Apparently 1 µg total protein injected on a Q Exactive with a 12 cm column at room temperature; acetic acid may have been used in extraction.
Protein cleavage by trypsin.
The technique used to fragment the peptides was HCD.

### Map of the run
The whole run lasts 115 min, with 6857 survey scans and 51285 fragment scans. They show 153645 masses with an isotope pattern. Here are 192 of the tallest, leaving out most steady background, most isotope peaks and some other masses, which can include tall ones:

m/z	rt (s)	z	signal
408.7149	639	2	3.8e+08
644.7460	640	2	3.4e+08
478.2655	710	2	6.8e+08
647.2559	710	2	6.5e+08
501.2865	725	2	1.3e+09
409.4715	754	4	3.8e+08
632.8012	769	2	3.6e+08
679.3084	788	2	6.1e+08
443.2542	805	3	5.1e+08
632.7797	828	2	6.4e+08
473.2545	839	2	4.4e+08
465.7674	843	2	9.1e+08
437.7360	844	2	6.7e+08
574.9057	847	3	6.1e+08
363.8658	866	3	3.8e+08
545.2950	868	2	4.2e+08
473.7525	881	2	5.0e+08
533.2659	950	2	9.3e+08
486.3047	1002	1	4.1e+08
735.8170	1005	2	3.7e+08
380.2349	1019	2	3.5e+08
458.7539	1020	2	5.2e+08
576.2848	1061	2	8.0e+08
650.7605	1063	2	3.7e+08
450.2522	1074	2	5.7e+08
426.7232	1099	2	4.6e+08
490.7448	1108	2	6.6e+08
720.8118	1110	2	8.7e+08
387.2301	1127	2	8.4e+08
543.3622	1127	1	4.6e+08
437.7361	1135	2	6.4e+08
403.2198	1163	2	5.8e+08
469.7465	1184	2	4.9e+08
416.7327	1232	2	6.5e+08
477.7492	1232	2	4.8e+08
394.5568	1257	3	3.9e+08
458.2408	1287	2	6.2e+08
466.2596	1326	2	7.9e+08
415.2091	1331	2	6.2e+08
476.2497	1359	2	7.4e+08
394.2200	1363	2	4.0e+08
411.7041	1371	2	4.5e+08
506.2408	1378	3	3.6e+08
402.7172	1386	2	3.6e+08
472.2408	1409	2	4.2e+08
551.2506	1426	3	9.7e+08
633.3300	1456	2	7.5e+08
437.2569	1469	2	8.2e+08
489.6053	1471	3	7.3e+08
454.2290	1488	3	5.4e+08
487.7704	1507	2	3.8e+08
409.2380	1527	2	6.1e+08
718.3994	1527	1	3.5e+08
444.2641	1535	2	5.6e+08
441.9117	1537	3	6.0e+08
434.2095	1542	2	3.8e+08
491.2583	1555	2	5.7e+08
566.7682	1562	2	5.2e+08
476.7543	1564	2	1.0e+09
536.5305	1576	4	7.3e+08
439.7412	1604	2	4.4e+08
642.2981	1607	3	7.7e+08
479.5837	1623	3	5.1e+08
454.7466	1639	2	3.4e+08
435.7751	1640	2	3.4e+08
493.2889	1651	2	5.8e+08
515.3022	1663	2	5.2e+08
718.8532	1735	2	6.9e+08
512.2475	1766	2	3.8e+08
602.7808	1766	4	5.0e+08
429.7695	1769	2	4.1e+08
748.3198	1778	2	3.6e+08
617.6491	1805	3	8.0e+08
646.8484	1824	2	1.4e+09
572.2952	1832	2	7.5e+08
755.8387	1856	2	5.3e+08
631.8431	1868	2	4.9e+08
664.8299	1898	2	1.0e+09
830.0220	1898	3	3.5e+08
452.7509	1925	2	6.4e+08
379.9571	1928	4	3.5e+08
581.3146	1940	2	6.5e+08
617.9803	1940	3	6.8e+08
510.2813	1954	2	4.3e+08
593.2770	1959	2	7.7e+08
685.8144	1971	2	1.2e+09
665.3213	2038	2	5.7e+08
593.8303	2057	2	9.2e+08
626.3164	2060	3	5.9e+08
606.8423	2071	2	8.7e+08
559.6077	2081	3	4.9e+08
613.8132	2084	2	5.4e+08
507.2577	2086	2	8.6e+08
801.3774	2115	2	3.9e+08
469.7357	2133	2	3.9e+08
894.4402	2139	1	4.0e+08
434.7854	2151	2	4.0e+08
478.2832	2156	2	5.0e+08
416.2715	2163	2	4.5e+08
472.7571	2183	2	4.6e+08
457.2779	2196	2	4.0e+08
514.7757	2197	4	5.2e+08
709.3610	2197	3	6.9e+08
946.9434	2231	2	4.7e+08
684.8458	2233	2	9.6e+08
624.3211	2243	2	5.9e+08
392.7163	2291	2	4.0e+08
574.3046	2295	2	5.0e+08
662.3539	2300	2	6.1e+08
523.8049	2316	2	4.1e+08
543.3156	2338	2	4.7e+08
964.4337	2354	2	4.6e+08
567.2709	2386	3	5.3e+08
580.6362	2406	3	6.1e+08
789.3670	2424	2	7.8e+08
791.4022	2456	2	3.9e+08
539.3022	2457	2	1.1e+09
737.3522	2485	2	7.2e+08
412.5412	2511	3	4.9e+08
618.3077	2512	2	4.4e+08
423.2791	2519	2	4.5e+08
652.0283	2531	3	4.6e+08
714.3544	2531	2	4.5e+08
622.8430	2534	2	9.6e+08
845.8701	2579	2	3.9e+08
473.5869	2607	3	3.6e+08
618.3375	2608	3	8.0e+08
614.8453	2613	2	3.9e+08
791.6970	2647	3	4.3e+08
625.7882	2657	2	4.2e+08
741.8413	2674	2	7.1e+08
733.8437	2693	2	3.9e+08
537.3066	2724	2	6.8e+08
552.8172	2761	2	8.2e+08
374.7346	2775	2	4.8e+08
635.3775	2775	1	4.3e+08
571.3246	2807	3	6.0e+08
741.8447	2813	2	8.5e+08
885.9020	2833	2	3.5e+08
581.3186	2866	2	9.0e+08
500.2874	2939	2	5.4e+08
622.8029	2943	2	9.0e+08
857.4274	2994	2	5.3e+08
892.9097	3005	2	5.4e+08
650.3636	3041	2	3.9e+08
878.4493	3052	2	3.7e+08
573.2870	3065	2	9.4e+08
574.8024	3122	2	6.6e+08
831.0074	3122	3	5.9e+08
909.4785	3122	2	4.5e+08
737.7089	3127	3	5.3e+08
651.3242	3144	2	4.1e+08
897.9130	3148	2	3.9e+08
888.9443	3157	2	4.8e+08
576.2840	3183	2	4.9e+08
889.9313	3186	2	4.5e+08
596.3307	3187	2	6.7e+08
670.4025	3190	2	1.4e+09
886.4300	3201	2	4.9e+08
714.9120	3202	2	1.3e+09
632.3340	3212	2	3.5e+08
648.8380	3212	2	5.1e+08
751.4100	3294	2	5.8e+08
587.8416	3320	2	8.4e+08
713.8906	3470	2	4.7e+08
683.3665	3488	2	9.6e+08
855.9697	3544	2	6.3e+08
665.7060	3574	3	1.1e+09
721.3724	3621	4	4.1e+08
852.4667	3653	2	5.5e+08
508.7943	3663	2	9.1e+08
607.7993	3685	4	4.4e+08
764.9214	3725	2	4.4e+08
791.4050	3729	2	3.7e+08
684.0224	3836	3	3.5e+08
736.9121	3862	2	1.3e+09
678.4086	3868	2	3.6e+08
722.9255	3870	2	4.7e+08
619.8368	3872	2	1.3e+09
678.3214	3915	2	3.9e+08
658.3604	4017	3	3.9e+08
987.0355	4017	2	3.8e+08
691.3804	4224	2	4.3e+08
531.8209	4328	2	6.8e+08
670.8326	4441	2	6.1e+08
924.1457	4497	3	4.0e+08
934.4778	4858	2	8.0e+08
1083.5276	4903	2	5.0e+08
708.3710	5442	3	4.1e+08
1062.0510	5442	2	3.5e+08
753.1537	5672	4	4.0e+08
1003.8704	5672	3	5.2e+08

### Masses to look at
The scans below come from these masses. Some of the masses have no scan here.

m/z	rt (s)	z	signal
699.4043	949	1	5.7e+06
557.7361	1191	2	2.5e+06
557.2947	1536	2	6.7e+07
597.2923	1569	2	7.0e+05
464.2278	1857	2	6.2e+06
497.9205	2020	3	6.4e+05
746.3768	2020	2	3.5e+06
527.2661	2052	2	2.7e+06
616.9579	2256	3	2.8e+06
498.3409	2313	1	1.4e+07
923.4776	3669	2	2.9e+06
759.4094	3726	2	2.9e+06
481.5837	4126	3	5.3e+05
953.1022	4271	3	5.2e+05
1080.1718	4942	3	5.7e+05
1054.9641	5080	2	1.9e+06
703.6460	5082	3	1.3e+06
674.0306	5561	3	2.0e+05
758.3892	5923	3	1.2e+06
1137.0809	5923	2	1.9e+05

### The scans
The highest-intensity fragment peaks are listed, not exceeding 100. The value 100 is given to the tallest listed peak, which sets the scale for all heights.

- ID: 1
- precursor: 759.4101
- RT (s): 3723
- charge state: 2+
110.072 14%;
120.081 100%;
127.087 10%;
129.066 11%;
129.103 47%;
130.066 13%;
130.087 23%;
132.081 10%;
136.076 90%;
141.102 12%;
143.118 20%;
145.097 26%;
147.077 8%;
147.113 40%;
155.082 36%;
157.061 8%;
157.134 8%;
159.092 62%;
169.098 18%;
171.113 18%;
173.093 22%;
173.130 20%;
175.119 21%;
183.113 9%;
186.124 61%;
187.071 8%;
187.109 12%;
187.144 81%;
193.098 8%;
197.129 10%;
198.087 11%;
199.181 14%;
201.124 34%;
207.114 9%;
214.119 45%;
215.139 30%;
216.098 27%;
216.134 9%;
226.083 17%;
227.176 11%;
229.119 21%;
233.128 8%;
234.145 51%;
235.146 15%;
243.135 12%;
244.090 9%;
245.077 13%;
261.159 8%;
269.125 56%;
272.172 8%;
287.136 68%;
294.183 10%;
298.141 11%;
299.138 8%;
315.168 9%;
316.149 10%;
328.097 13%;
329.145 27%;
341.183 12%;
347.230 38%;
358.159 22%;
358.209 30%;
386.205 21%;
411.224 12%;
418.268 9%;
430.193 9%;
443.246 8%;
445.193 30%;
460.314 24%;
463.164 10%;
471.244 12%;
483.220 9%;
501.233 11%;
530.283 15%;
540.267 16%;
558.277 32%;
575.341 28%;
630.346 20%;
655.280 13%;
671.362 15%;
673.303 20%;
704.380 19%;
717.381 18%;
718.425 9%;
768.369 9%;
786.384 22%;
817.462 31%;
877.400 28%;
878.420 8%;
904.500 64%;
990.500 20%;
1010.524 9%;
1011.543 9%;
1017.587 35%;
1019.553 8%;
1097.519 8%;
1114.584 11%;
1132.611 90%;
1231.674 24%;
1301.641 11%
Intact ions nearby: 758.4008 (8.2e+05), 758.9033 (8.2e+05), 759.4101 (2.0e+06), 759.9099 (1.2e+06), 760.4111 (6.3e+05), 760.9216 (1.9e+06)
Peak identities: 147.113 [y1 +K]; 234.145 [y2 +S]; 347.230 [y3 +I]; 460.314 [y4 +I]; 575.341 [y5 +D]; 704.380 [y6 +E]; 817.462 [y7 +L]; 904.500 [y8 +S]; 1017.587 [y9 +L]; 1132.611 [y10 +D]; 1231.674 [y11 +V]; 173.093 [b2 +AT]; 287.136 [b3 +N]; 386.205 [b4 +V]; 501.233 [b5 +D]; 129.103 [y1-H2O]; 130.087 [y1-NH3]; 216.134 [y2-H2O]; 155.082 [b2-H2O]; 269.125 [b3-H2O]; 483.220 [b5-H2O]; 145.097 [a2]; 358.209 [a4]; 298.141 [int DLS-H2O]; 315.168 [int TNV]; 316.149 [int DLS]; 329.145 [int NVD]; 358.159 [int LED]; 430.193 [int TNVD]; 445.193 [int SLED]; 471.244 [int LEDI]
Ranking:
1. ATNVDLSLEDIISK (prob. 99%)

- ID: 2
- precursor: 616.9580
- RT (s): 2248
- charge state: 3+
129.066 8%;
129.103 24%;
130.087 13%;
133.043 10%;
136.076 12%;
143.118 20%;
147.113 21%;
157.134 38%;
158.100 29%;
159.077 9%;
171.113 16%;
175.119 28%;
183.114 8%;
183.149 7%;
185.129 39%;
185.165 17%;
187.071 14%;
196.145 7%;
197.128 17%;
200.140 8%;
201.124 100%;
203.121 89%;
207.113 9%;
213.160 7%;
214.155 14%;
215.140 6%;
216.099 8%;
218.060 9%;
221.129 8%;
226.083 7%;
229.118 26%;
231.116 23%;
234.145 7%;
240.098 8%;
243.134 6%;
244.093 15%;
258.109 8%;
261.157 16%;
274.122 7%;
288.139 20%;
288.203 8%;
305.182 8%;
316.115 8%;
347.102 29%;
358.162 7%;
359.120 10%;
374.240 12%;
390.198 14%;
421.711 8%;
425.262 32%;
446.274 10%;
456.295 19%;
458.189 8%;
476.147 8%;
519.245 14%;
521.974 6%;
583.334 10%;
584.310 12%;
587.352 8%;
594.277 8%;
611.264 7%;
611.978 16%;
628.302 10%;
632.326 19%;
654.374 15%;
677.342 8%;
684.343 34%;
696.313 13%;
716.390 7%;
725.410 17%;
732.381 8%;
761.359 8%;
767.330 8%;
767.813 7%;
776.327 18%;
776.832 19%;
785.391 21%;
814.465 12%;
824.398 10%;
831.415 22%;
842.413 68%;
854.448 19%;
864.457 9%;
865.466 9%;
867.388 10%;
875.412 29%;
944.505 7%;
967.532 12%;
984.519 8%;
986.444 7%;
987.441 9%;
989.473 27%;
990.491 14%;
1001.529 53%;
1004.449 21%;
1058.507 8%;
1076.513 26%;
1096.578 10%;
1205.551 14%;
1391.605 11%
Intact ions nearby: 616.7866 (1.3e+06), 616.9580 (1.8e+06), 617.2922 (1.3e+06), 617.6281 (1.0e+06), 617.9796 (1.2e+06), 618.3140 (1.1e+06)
Peak identities: 175.119 [y1 +R]; 288.203 [y2 +I]; 425.262 [y3 +H]; 684.343 [y6 +GSD]; 785.391 [y7 +T]; 842.413 [y8 +G]; 421.711 [y8^2+]; 989.473 [y9 +F]; 1076.513 [y10 +S]; 1205.551 [y11 +E]; 1391.605 [y13 +GE]; 696.313 [y13^2+]; 776.327 [y14^2+ +C[+57.0215]]; 185.129 [b2 +IA]; 824.398 [y8-H2O]; 1058.507 [y10-H2O]; 594.277 [y11-H2O^2+]; 767.330 [y14-H2O^2+]; 767.813 [y14-NH3^2+]; 157.134 [a2]; 216.099 [int GTG]; 316.115 [int GEE]; 347.102 [int C[+57.0215]GE]; 476.147 [int C[+57.0215]GEE]; 133.043 [Imm-C(cam)]; 776.832 [y14^2+ isotope]
Ranking:
1. IAIC[+57.0215]GEESFGTGSDHIR (prob. 99%)
Probably mixed in: DLENELENEK (2+, m/z 616.79): 147.113 [y1]; 229.118 [b2]; 358.162 [b3]; 390.198 [y3]; 519.245 [y4]; 632.326 [y5]; 875.412 [y7]; 1004.449 [y8]

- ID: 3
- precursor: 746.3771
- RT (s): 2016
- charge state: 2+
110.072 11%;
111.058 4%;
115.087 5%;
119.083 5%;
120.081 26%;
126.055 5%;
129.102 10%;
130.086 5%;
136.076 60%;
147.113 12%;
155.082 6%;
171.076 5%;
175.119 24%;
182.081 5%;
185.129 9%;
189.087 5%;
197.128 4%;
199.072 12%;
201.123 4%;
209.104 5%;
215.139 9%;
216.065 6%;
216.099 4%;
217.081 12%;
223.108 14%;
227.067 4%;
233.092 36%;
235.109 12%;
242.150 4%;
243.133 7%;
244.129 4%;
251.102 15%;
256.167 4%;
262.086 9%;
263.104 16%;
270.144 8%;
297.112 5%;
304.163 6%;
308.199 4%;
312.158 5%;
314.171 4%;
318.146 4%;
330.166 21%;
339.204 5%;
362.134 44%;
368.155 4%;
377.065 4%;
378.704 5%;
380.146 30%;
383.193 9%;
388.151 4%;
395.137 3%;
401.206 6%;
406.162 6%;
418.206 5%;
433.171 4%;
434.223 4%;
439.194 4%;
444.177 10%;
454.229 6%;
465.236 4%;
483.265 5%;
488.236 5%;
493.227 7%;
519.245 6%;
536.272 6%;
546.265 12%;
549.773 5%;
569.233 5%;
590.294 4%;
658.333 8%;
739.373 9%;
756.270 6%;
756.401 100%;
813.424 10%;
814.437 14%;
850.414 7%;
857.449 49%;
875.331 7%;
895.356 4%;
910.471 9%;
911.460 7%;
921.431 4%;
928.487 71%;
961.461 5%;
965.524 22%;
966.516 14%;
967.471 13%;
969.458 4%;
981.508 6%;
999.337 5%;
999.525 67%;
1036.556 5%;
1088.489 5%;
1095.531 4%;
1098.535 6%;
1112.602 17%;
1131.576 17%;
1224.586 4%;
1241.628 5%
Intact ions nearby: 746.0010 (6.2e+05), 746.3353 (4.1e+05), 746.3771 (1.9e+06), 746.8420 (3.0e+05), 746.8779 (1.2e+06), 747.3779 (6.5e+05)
Peak identities: 175.119 [y1 +R]; 304.163 [y2 +E]; 418.206 [y3 +N]; 546.265 [y4 +Q]; 756.401 [y6 +PL]; 378.704 [y6^2+]; 857.449 [y7 +T]; 928.487 [y8 +A]; 999.525 [y9 +A]; 1112.602 [y10 +L]; 251.102 [b2 +YS]; 380.146 [b3 +E]; 493.227 [b4 +L]; 739.373 [y6-NH3]; 910.471 [y8-H2O]; 911.460 [y8-NH3]; 981.508 [y9-H2O]; 233.092 [b2-H2O]; 362.134 [b3-H2O]; 223.108 [a2]; 465.236 [a4]; 185.129 [int LA]; 189.087 [int SE-CO]; 199.072 [int SE-H2O]; 215.139 [int EL-CO]; 217.081 [int SE]; 242.150 [int LQ]; 243.133 [int EL]; 244.129 [int AAT]; 256.167 [int LAA]; 270.144 [int ATP]; 312.158 [int SEL-H2O]; 314.171 [int ELA]; 330.166 [int SEL]; 339.204 [int PLQ]; 401.206 [int SELA]; 136.076 [Imm-Y]
Ranking:
1. YSELAATPLQNER (prob. 99%)

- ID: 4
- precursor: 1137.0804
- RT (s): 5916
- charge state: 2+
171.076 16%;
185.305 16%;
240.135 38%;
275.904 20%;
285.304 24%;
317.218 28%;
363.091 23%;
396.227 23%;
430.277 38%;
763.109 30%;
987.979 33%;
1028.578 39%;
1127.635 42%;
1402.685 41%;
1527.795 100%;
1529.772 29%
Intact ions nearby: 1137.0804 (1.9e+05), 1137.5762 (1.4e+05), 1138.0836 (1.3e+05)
Peak identities: 430.277 [y4]; 1028.578 [y9]; 1127.635 [y10 +V]; 1527.795 [y14]; 240.135 [b3-H2O]
Ranking:
1. GVTATGC[+57.0215]VGEDVVQLLEDAIAR (prob. 60%)
2. another sequence or form (prob. 40%)

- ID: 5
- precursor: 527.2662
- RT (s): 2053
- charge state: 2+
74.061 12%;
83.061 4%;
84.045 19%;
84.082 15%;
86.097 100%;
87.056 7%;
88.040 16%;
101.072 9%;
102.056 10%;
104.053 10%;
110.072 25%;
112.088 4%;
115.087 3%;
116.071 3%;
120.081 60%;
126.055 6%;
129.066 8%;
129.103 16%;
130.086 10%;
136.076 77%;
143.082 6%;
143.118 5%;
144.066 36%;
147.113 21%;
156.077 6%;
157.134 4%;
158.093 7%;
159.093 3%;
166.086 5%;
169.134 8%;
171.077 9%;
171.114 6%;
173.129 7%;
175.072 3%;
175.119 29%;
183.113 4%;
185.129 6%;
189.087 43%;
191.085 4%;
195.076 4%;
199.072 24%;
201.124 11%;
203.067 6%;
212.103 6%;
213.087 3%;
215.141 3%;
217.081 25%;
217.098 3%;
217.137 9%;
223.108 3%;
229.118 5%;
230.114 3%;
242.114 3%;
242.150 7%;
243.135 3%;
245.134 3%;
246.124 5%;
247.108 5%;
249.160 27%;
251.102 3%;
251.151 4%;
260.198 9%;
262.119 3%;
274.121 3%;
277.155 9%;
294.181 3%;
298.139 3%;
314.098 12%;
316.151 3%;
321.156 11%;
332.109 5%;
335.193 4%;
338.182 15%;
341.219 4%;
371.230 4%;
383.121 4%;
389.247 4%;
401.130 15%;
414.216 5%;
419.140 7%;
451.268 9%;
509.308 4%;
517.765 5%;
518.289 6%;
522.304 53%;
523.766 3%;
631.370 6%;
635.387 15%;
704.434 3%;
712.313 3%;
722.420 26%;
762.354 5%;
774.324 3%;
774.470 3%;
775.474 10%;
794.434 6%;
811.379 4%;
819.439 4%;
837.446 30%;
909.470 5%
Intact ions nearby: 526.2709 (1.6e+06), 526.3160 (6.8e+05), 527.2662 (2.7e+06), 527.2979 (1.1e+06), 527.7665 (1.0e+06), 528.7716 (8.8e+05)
Peak identities: 175.119 [y1 +R]; 338.182 [y2 +Y]; 451.268 [y3 +L]; 522.304 [y4 +A]; 635.387 [y5 +I]; 722.420 [y6 +S]; 837.446 [y7 +D]; 217.081 [b2 +DT]; 332.109 [b3 +D]; 419.140 [b4 +S]; 158.093 [y1-NH3]; 321.156 [y2-NH3]; 819.439 [y7-H2O]; 199.072 [b2-H2O]; 314.098 [b3-H2O]; 401.130 [b4-H2O]; 88.040 [a1]; 189.087 [a2]; 157.134 [int IA-CO]; 173.129 [int SI-CO]; 175.072 [int DS-CO]; 183.113 [int SI-H2O]; 185.129 [int IA]; 201.124 [int SI]; 203.067 [int DS]; 249.160 [int LY-CO]; 277.155 [int LY]; 298.139 [int DSI-H2O]; 316.151 [int DSI]; 74.061 [Imm-T]; 86.097 [Imm-L/I]; 112.088 [Imm-R-NH3]; 136.076 [Imm-Y]
Ranking:
1. DTDSIALYR (prob. 99%)

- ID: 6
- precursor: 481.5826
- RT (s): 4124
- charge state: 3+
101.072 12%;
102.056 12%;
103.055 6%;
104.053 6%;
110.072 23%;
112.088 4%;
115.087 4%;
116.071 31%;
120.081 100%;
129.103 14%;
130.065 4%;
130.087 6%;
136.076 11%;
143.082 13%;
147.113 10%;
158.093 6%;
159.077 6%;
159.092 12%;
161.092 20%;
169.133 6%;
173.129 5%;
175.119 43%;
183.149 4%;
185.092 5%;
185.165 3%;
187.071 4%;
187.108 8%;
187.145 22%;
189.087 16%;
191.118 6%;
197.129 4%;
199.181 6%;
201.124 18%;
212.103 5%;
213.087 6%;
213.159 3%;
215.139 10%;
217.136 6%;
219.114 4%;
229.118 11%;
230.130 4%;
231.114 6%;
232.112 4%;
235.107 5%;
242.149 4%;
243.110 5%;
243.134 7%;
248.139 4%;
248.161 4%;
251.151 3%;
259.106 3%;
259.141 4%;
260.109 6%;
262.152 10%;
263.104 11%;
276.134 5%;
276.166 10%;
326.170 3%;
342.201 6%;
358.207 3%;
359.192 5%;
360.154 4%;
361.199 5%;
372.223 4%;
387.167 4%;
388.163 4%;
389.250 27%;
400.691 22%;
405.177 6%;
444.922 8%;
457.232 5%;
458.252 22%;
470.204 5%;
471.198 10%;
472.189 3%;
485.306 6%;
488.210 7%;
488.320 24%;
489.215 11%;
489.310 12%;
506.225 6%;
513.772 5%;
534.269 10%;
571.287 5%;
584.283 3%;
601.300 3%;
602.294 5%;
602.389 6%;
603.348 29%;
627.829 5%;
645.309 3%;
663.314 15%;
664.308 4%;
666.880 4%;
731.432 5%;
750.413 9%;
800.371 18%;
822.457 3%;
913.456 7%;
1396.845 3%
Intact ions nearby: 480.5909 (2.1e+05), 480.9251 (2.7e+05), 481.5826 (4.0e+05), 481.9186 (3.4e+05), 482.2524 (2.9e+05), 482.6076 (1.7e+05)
Peak identities: 175.119 [y1 +R]; 534.269 [y4 +MID]; 663.314 [y5 +E]; 800.371 [y6 +H]; 400.691 [y6^2+]; 913.456 [y7 +I]; 457.232 [y7^2+]; 513.772 [y8^2+ +I]; 571.287 [y9^2+ +D]; 627.829 [y10^2+ +L]; 189.087 [b2 +ST]; 158.093 [y1-NH3]; 645.309 [y5-H2O]; 161.092 [a2]; 342.201 [int LDI]; 102.056 [Imm-E]; 104.053 [Imm-M]; 110.072 [Imm-H]; 112.088 [Imm-R-NH3]
Ranking:
1. STLDIIHEMIDR (prob. 99%)

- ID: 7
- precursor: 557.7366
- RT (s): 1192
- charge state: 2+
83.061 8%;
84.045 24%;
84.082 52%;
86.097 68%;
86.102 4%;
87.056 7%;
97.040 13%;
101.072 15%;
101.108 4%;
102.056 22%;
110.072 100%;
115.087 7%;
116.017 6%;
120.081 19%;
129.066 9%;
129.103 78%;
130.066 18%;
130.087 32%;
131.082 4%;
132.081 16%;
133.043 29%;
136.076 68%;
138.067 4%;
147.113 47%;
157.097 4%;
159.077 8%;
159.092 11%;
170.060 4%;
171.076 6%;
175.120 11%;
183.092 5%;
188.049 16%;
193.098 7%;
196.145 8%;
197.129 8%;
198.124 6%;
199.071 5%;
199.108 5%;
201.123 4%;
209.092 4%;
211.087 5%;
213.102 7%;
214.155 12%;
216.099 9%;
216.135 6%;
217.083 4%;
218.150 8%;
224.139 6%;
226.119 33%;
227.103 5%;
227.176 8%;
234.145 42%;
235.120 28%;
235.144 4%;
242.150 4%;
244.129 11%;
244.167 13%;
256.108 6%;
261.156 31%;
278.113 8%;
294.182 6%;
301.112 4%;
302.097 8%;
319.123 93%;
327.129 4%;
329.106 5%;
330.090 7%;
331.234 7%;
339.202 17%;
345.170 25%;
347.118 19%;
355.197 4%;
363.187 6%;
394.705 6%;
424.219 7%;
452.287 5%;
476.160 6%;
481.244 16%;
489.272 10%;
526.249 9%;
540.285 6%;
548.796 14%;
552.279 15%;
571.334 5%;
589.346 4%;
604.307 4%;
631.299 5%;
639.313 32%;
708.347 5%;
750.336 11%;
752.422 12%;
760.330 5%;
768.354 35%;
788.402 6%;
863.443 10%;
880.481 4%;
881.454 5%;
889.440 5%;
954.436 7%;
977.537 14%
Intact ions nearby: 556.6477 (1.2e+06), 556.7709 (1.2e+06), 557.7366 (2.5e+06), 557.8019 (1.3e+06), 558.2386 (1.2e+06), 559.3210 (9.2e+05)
Peak identities: 147.113 [y1 +K]; 261.156 [y2 +N]; 424.219 [y3 +Y]; 481.244 [y4 +G]; 552.279 [y5 +A]; 639.313 [y6 +S]; 768.354 [y7 +E]; 954.436 [y8 +W]; 347.118 [b2 +C[+57.0215]W]; 476.160 [b3 +E]; 129.103 [y1-H2O]; 130.087 [y1-NH3]; 244.129 [y2-NH3]; 750.336 [y7-H2O]; 329.106 [b2-H2O]; 133.043 [a1]; 319.123 [a2]; 216.099 [int SAG]; 84.045 [Imm-E-H2O]; 84.082 [Imm-K-NH3]; 87.056 [Imm-N]; 101.108 [Imm-K]; 102.056 [Imm-E]; 136.076 [Imm-Y]; 159.092 [Imm-W]
Ranking:
1. C[+57.0215]WESAGYNK (prob. 99%)
Probably mixed in: HPQLLYESK (2+, m/z 557.80): 234.145 [y2]; 235.120 [b2]; 363.187 [y3]; 526.249 [y4]; 589.346 [b5]; 752.422 [y6]; 880.481 [y7]; 881.454 [b7]; 977.537 [y8]

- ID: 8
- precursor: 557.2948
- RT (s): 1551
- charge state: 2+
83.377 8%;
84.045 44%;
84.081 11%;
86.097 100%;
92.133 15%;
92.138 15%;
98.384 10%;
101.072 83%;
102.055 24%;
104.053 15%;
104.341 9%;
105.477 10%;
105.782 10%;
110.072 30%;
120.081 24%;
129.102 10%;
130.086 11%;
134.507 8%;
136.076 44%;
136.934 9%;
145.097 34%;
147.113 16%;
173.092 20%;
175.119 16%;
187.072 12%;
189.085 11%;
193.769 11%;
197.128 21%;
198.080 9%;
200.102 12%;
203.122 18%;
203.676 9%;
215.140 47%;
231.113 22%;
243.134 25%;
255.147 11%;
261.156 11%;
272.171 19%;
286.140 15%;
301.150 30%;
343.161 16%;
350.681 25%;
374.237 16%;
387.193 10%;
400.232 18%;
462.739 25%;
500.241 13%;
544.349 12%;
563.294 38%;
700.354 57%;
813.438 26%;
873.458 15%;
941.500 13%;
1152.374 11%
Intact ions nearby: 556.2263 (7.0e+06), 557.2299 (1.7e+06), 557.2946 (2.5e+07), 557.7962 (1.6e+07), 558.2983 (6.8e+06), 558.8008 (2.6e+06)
Peak identities: 175.119 [y1 +R]; 272.171 [y2 +P]; 400.232 [y3 +Q]; 563.294 [y4 +Y]; 700.354 [y5 +H]; 350.681 [y5^2+]; 813.438 [y6 +I]; 941.500 [y7 +Q]; 173.092 [b2 +TA]; 301.150 [b3 +Q]; 255.147 [y2-NH3]; 462.739 [y7-NH3^2+]; 145.097 [a2]; 200.102 [int AQ]; 84.045 [Imm-Q-NH3]; 86.097 [Imm-L/I]; 101.072 [Imm-Q]; 110.072 [Imm-H]; 136.076 [Imm-Y]
Ranking:
1. TAQIHYQPR (prob. 99%)

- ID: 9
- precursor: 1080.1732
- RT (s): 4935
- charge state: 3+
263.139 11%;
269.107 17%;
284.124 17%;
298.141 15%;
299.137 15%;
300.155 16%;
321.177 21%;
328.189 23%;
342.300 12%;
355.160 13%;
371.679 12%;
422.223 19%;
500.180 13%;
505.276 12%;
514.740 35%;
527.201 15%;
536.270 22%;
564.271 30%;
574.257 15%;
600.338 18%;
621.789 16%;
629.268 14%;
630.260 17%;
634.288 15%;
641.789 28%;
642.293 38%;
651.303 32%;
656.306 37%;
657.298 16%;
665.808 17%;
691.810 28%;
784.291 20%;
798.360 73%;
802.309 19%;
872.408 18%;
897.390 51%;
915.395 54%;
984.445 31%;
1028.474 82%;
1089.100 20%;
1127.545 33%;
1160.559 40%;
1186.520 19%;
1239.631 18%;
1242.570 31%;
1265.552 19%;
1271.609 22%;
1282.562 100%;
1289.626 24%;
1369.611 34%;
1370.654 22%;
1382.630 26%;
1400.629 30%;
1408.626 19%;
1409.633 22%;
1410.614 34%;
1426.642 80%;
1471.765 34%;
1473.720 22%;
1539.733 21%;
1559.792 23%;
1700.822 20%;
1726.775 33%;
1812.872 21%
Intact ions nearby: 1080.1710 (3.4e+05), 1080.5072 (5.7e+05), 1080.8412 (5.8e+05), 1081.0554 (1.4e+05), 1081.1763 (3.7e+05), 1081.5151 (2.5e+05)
Peak identities: 321.177 [y3 +SSK]; 422.223 [y4 +T]; 536.270 [y5 +N]; 651.303 [y6 +D]; 798.360 [y7 +F]; 984.445 [y8 +W]; 1282.562 [y11 +PSN]; 641.789 [y11^2+]; 1369.611 [y12 +S]; 1426.642 [y13 +G]; 1539.733 [y14 +L]; 269.107 [b2 +MH]; 527.201 [b4 +EE]; 802.309 [b7 +TSS]; 915.395 [b8 +I]; 1028.474 [b9 +L]; 514.740 [b9^2+]; 1127.545 [b10 +V]; 564.271 [b10^2+]; 1242.570 [b11 +D]; 621.789 [b11^2+]; 1400.629 [b13 +SA]; 1812.872 [b17]; 1265.552 [y11-NH3]; 1408.626 [y13-H2O]; 784.291 [b7-H2O]; 897.390 [b8-H2O]; 656.306 [b12-H2O^2+]; 1382.630 [b13-H2O]; 691.810 [b13-H2O^2+]; 299.137 [int PSN]; 300.155 [int IAD]; 328.189 [int LVD]; 642.293 [y11^2+ isotope]; 1409.633 [y13-H2O isotope]
Ranking:
1. MHEETSSILVDSAIADLGSPSNWFDNTSSK (prob. 99%)

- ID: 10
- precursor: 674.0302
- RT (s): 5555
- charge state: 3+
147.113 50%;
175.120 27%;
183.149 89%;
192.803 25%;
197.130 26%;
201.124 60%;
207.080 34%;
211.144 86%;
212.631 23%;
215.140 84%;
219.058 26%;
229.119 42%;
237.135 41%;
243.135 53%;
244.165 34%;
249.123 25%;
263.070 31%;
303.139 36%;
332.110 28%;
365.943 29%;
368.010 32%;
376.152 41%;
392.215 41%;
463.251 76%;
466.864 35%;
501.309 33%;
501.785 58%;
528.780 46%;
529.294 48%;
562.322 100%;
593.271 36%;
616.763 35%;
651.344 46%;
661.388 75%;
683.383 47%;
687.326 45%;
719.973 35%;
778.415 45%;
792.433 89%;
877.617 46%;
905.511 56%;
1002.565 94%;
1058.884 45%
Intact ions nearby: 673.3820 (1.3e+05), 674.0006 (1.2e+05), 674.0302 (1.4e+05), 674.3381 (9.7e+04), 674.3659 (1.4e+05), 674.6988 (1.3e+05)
Peak identities: 147.113 [y1 +K]; 392.215 [y4 +SAS]; 463.251 [y5 +A]; 562.322 [y6 +V]; 661.388 [y7 +V]; 792.433 [y8 +M]; 905.511 [y9 +L]; 1002.565 [y10 +P]; 501.785 [y10^2+]; 243.135 [b2 +EL]; 687.326 [b6]; 215.140 [a2]; 183.149 [int PL-CO]; 201.124 [int DI-CO]; 211.144 [int PL]; 229.119 [int DI]; 332.110 [int TDD]
Ranking:
1. ELLTDDIAFPLMVVASASK (prob. 99%)

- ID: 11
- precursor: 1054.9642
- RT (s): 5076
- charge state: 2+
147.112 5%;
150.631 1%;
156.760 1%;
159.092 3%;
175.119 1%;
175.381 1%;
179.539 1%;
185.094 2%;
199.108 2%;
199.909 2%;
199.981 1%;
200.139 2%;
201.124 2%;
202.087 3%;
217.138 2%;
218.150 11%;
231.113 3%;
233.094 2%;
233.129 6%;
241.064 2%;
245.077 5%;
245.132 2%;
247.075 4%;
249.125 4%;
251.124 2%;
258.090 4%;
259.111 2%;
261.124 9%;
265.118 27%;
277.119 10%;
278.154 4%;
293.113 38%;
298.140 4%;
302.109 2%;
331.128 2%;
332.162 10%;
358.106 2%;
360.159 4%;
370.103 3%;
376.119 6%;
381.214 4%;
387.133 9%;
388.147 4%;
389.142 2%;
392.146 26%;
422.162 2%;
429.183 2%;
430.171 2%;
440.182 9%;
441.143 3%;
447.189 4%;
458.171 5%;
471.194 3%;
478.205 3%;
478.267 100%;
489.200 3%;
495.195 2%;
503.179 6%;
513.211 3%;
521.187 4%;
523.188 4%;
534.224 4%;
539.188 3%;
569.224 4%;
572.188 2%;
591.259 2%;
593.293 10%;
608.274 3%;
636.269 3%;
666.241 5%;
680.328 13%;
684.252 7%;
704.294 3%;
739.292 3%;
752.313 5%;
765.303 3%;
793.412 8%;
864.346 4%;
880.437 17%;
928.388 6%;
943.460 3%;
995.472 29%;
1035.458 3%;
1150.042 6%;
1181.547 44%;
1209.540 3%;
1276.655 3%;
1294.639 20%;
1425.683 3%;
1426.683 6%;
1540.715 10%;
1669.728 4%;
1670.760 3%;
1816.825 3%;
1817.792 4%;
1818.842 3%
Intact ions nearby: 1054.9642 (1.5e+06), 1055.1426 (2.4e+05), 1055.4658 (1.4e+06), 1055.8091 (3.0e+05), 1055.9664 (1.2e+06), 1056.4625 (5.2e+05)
Peak identities: 147.112 [y1 +K]; 218.150 [y2 +A]; 381.214 [y3 +Y]; 478.267 [y4 +P]; 593.293 [y5 +D]; 680.328 [y6 +S]; 793.412 [y7 +L]; 880.437 [y8 +S]; 995.472 [y9 +D]; 1181.547 [y10 +W]; 1294.639 [y11 +L]; 1425.683 [y12 +M]; 1540.715 [y13 +D]; 1669.728 [y14 +E]; 1816.825 [y15 +F]; 293.113 [b2 +YE]; 440.182 [b3 +F]; 569.224 [b4 +E]; 684.252 [b5 +D]; 928.388 [b7 +ML]; 200.139 [y2-H2O]; 201.124 [y2-NH3]; 666.241 [b5-H2O]; 265.118 [a2]; 217.138 [int ML-CO]; 233.129 [int PY-CO]; 245.077 [int ED]; 245.132 [int ML]; 247.075 [int DM]; 249.125 [int EF-CO]; 261.124 [int PY]; 277.119 [int EF]; 332.162 [int PYA]; 358.106 [int EDM-H2O]; 360.159 [int DML]; 376.119 [int EDM]; 392.146 [int FED]; 447.189 [int DPYA]; 489.200 [int EDML]; 521.187 [int EFED]; 523.188 [int FEDM]; 159.092 [Imm-W]
Ranking:
1. YEFEDMLWDSLSDPYAK (prob. 99%)

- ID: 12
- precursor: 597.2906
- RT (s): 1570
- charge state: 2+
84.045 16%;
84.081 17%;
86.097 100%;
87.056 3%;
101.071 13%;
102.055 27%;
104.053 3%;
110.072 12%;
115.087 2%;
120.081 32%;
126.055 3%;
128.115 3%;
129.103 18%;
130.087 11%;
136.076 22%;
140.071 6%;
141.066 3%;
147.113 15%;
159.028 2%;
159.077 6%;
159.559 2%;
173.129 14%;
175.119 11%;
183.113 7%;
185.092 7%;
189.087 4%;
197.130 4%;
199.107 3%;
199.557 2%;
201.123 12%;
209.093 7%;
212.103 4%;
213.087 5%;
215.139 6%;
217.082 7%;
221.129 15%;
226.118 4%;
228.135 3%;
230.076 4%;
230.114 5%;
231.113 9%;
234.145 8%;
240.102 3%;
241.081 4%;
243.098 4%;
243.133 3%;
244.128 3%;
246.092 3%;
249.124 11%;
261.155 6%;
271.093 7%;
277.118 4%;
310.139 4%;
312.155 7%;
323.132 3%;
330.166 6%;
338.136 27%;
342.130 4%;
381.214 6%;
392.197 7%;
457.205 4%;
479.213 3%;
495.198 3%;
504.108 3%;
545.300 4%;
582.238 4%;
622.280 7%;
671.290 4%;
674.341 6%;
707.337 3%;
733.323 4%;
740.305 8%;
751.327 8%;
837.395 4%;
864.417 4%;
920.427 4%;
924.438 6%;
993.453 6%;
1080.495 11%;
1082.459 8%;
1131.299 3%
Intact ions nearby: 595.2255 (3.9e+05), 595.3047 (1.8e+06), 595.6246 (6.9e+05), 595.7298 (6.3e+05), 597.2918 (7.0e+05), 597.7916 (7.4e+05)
Peak identities: 147.113 [y1 +K]; 261.155 [y2 +N]; 392.197 [y3 +M]; 622.280 [y5 +TE]; 751.327 [y6 +E]; 864.417 [y7 +L]; 993.453 [y8 +E]; 1080.495 [y9 +S]; 201.123 [b2 +IS]; 330.166 [b3 +E]; 129.103 [y1-H2O]; 130.087 [y1-NH3]; 244.128 [y2-NH3]; 733.323 [y6-H2O]; 183.113 [b2-H2O]; 312.155 [b3-H2O]; 173.129 [a2]; 84.045 [Imm-E-H2O]; 84.081 [Imm-K-NH3]; 86.097 [Imm-L/I]; 87.056 [Imm-N]; 102.055 [Imm-E]; 104.053 [Imm-M]
Ranking:
1. ISELETEMNK (prob. 99%)

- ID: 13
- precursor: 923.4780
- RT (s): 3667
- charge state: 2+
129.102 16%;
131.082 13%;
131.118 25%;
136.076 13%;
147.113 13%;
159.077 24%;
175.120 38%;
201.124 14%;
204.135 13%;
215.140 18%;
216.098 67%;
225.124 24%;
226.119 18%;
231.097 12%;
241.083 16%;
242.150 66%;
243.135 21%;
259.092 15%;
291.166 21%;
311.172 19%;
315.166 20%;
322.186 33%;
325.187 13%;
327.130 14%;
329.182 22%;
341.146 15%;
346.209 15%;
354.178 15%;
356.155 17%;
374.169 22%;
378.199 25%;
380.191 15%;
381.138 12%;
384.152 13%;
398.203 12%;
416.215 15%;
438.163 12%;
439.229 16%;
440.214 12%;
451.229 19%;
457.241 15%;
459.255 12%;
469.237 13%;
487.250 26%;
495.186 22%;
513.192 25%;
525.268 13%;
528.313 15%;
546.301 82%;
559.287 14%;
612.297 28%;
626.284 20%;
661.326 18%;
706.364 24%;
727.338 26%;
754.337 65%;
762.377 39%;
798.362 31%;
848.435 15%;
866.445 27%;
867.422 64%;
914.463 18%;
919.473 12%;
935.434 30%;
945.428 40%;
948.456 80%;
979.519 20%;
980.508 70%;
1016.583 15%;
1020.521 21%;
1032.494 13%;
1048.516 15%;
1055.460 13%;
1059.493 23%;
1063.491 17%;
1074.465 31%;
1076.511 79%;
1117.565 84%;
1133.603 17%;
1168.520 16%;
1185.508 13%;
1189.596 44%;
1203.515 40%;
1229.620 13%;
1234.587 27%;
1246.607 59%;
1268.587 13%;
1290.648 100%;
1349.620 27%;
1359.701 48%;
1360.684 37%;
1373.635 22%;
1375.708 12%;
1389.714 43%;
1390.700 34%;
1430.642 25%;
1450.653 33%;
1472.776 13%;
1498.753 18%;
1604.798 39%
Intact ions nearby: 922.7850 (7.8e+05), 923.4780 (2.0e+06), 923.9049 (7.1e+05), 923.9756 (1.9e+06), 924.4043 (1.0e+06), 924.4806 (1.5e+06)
Peak identities: 175.120 [y1 +R]; 322.186 [y2 +F]; 451.229 [y3 +E]; 754.337 [y6 +SSE]; 867.422 [y7 +I]; 980.508 [y8 +L]; 1117.565 [y9 +H]; 559.287 [y9^2+]; 1246.607 [y10 +E]; 1359.701 [y11 +L]; 1472.776 [y12 +L]; 159.077 [b2 +AS]; 374.169 [b4 +SQ]; 487.250 [b5 +L]; 866.445 [b8 +LEH]; 979.519 [b9 +L]; 356.155 [b4-H2O]; 469.237 [b5-H2O]; 848.435 [b8-H2O]; 131.082 [a2]; 459.255 [a5]; 914.463 [p-H2O^2+]; 380.191 [int LEH]; 416.215 [int SSQL]
Ranking:
1. ASSQLLEHLISSEEFR (prob. 90%)
Probably mixed in: LQSQVTLQWTDGNTVR (2+, m/z 923.48): 242.150 [b2]; 329.182 [b3]; 457.241 [b4]; 546.301 [y5]; 661.326 [y6]; 762.377 [y7]; 948.456 [y8]; 1076.511 [y9]; 1189.596 [y10]; 1290.648 [y11]; 1389.714 [y12]; 1604.798 [y14]

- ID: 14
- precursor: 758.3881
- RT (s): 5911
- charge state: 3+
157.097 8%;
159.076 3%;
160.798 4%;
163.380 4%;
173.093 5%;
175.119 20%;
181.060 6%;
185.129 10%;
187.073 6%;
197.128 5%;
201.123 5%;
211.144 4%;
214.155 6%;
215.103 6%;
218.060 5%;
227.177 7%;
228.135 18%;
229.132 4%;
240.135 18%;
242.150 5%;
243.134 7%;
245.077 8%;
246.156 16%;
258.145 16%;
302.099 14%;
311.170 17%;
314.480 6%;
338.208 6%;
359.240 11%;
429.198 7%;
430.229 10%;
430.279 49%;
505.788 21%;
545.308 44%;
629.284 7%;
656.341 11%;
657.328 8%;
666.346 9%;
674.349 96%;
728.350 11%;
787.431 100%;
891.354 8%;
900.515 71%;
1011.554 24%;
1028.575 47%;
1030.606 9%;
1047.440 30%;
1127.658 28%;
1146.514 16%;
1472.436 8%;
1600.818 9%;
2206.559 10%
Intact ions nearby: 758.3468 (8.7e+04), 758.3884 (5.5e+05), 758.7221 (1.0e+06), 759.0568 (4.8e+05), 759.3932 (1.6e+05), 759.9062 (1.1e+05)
Peak identities: 175.119 [y1 +R]; 246.156 [y2 +A]; 359.240 [y3 +I]; 430.279 [y4 +A]; 545.308 [y5 +D]; 674.349 [y6 +E]; 787.431 [y7 +L]; 900.515 [y8 +L]; 1028.575 [y9 +Q]; 1127.658 [y10 +V]; 157.097 [b2 +GV]; 258.145 [b3 +T]; 430.229 [b5 +AT]; 1047.440 [b11]; 1146.514 [b12 +V]; 229.132 [y2-NH3]; 656.341 [y6-H2O]; 657.328 [y6-NH3]; 1011.554 [y9-NH3]; 505.788 [y9-H2O^2+]; 240.135 [b3-H2O]; 311.170 [b4-H2O]; 728.350 [b8-H2O]; 159.076 [int TG]; 173.093 [int TA]; 185.129 [int AI]; 187.073 [int GE]; 201.123 [int VT]; 214.155 [int QL-CO]; 215.103 [int DV]; 218.060 [int GC[+57.0215]]; 227.177 [int LL]; 228.135 [int VQ]; 242.150 [int QL]; 243.134 [int LE]; 245.077 [int ED]; 302.099 [int GED]; 429.198 [int LEDA]
Ranking:
1. GVTATGC[+57.0215]VGEDVVQLLEDAIAR (prob. 99%)

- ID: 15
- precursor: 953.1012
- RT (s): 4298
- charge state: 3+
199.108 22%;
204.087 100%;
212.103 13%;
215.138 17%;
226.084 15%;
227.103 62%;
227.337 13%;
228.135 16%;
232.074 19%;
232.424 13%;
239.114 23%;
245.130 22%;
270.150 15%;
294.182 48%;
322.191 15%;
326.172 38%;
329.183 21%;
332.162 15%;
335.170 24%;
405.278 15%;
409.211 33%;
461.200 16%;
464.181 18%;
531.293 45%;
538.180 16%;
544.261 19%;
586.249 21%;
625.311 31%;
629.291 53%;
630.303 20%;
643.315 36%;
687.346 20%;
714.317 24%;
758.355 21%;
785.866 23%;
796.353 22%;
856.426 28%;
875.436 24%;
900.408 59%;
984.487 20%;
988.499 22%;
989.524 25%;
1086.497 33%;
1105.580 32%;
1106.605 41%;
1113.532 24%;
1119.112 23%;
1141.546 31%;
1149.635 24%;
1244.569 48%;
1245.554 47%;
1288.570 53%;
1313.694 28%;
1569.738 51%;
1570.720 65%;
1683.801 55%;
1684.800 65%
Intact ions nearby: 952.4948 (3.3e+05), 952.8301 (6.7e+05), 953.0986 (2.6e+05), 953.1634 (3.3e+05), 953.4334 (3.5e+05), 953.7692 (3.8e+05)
Peak identities: 294.182 [y2 +FK]; 409.211 [y3 +D]; 629.291 [y5 +GY]; 856.426 [y7 +VQ]; 984.487 [y8 +Q]; 1113.532 [y9 +E]; 1244.569 [y10 +M]; 1569.738 [y13 +PEV]; 239.114 [b2 +HT]; 900.408 [b8]; 1086.497 [b9 +W]; 1288.570 [b11 +MA]; 625.311 [b6-H2O]; 326.172 [int PEV]; 464.181 [int QGYD]; 714.317 [int PEVMEQ]
Ranking:
1. HTFVGTPC[+57.0215]WMAPEVMEQVQGYDFK (prob. 99%)

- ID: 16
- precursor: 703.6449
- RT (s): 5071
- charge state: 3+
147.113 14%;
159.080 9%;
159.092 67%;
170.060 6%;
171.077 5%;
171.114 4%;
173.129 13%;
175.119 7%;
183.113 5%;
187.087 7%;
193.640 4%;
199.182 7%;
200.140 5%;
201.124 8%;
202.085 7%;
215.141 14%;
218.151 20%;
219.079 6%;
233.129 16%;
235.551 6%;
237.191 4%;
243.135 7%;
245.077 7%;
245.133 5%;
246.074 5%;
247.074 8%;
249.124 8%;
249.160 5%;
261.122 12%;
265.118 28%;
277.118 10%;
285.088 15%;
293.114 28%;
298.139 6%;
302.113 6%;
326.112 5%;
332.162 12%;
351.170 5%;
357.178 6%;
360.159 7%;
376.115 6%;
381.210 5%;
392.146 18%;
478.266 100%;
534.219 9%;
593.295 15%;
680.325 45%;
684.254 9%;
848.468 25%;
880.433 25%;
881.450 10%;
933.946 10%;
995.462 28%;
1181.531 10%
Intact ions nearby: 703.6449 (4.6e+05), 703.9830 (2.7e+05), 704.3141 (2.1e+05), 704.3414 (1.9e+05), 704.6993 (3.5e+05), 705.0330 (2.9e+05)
Same neutral mass as scan 11, in a different charge state and at about the same time. Recurring here: that scan's y2, y3, y4, y5, y6, y8, y9 and y10.
Peak identities: 147.113 [y1 +K]; 218.151 [y2 +A]; 381.210 [y3 +Y]; 478.266 [y4 +P]; 593.295 [y5 +D]; 680.325 [y6 +S]; 880.433 [y8 +SL]; 995.462 [y9 +D]; 1181.531 [y10 +W]; 293.114 [b2 +YE]; 684.254 [b5 +FED]; 200.140 [y2-H2O]; 201.124 [y2-NH3]; 265.118 [a2]; 219.079 [int DM-CO]; 233.129 [int PY-CO]; 245.077 [int ED]; 245.133 [int ML]; 247.074 [int DM]; 249.124 [int EF-CO]; 261.122 [int PY]; 277.118 [int EF]; 302.113 [int WD]; 332.162 [int PYA]; 360.159 [int DML]; 376.115 [int EDM]; 392.146 [int FED]; 159.092 [Imm-W]
Ranking:
1. YEFEDMLWDSLSDPYAK (prob. 99%)

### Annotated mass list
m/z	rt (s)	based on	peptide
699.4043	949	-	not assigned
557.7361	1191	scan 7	C[+57.0215]WESAGYNK
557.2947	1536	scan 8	TAQIHYQPR
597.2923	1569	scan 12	ISELETEMNK
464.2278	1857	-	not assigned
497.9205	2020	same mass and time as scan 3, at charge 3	YSELAATPLQNER
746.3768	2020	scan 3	YSELAATPLQNER
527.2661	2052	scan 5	DTDSIALYR
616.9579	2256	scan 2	IAIC[+57.0215]GEESFGTGSDHIR
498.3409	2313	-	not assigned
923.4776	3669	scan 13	ASSQLLEHLISSEEFR
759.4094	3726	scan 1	ATNVDLSLEDIISK
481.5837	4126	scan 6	STLDIIHEMIDR
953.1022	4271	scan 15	HTFVGTPC[+57.0215]WMAPEVMEQVQGYDFK
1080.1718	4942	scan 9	MHEETSSILVDSAIADLGSPSNWFDNTSSK
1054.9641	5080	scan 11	YEFEDMLWDSLSDPYAK
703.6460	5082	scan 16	YEFEDMLWDSLSDPYAK
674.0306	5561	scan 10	ELLTDDIAFPLMVVASASK
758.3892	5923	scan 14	GVTATGC[+57.0215]VGEDVVQLLEDAIAR
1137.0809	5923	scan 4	GVTATGC[+57.0215]VGEDVVQLLEDAIAR (uncertain)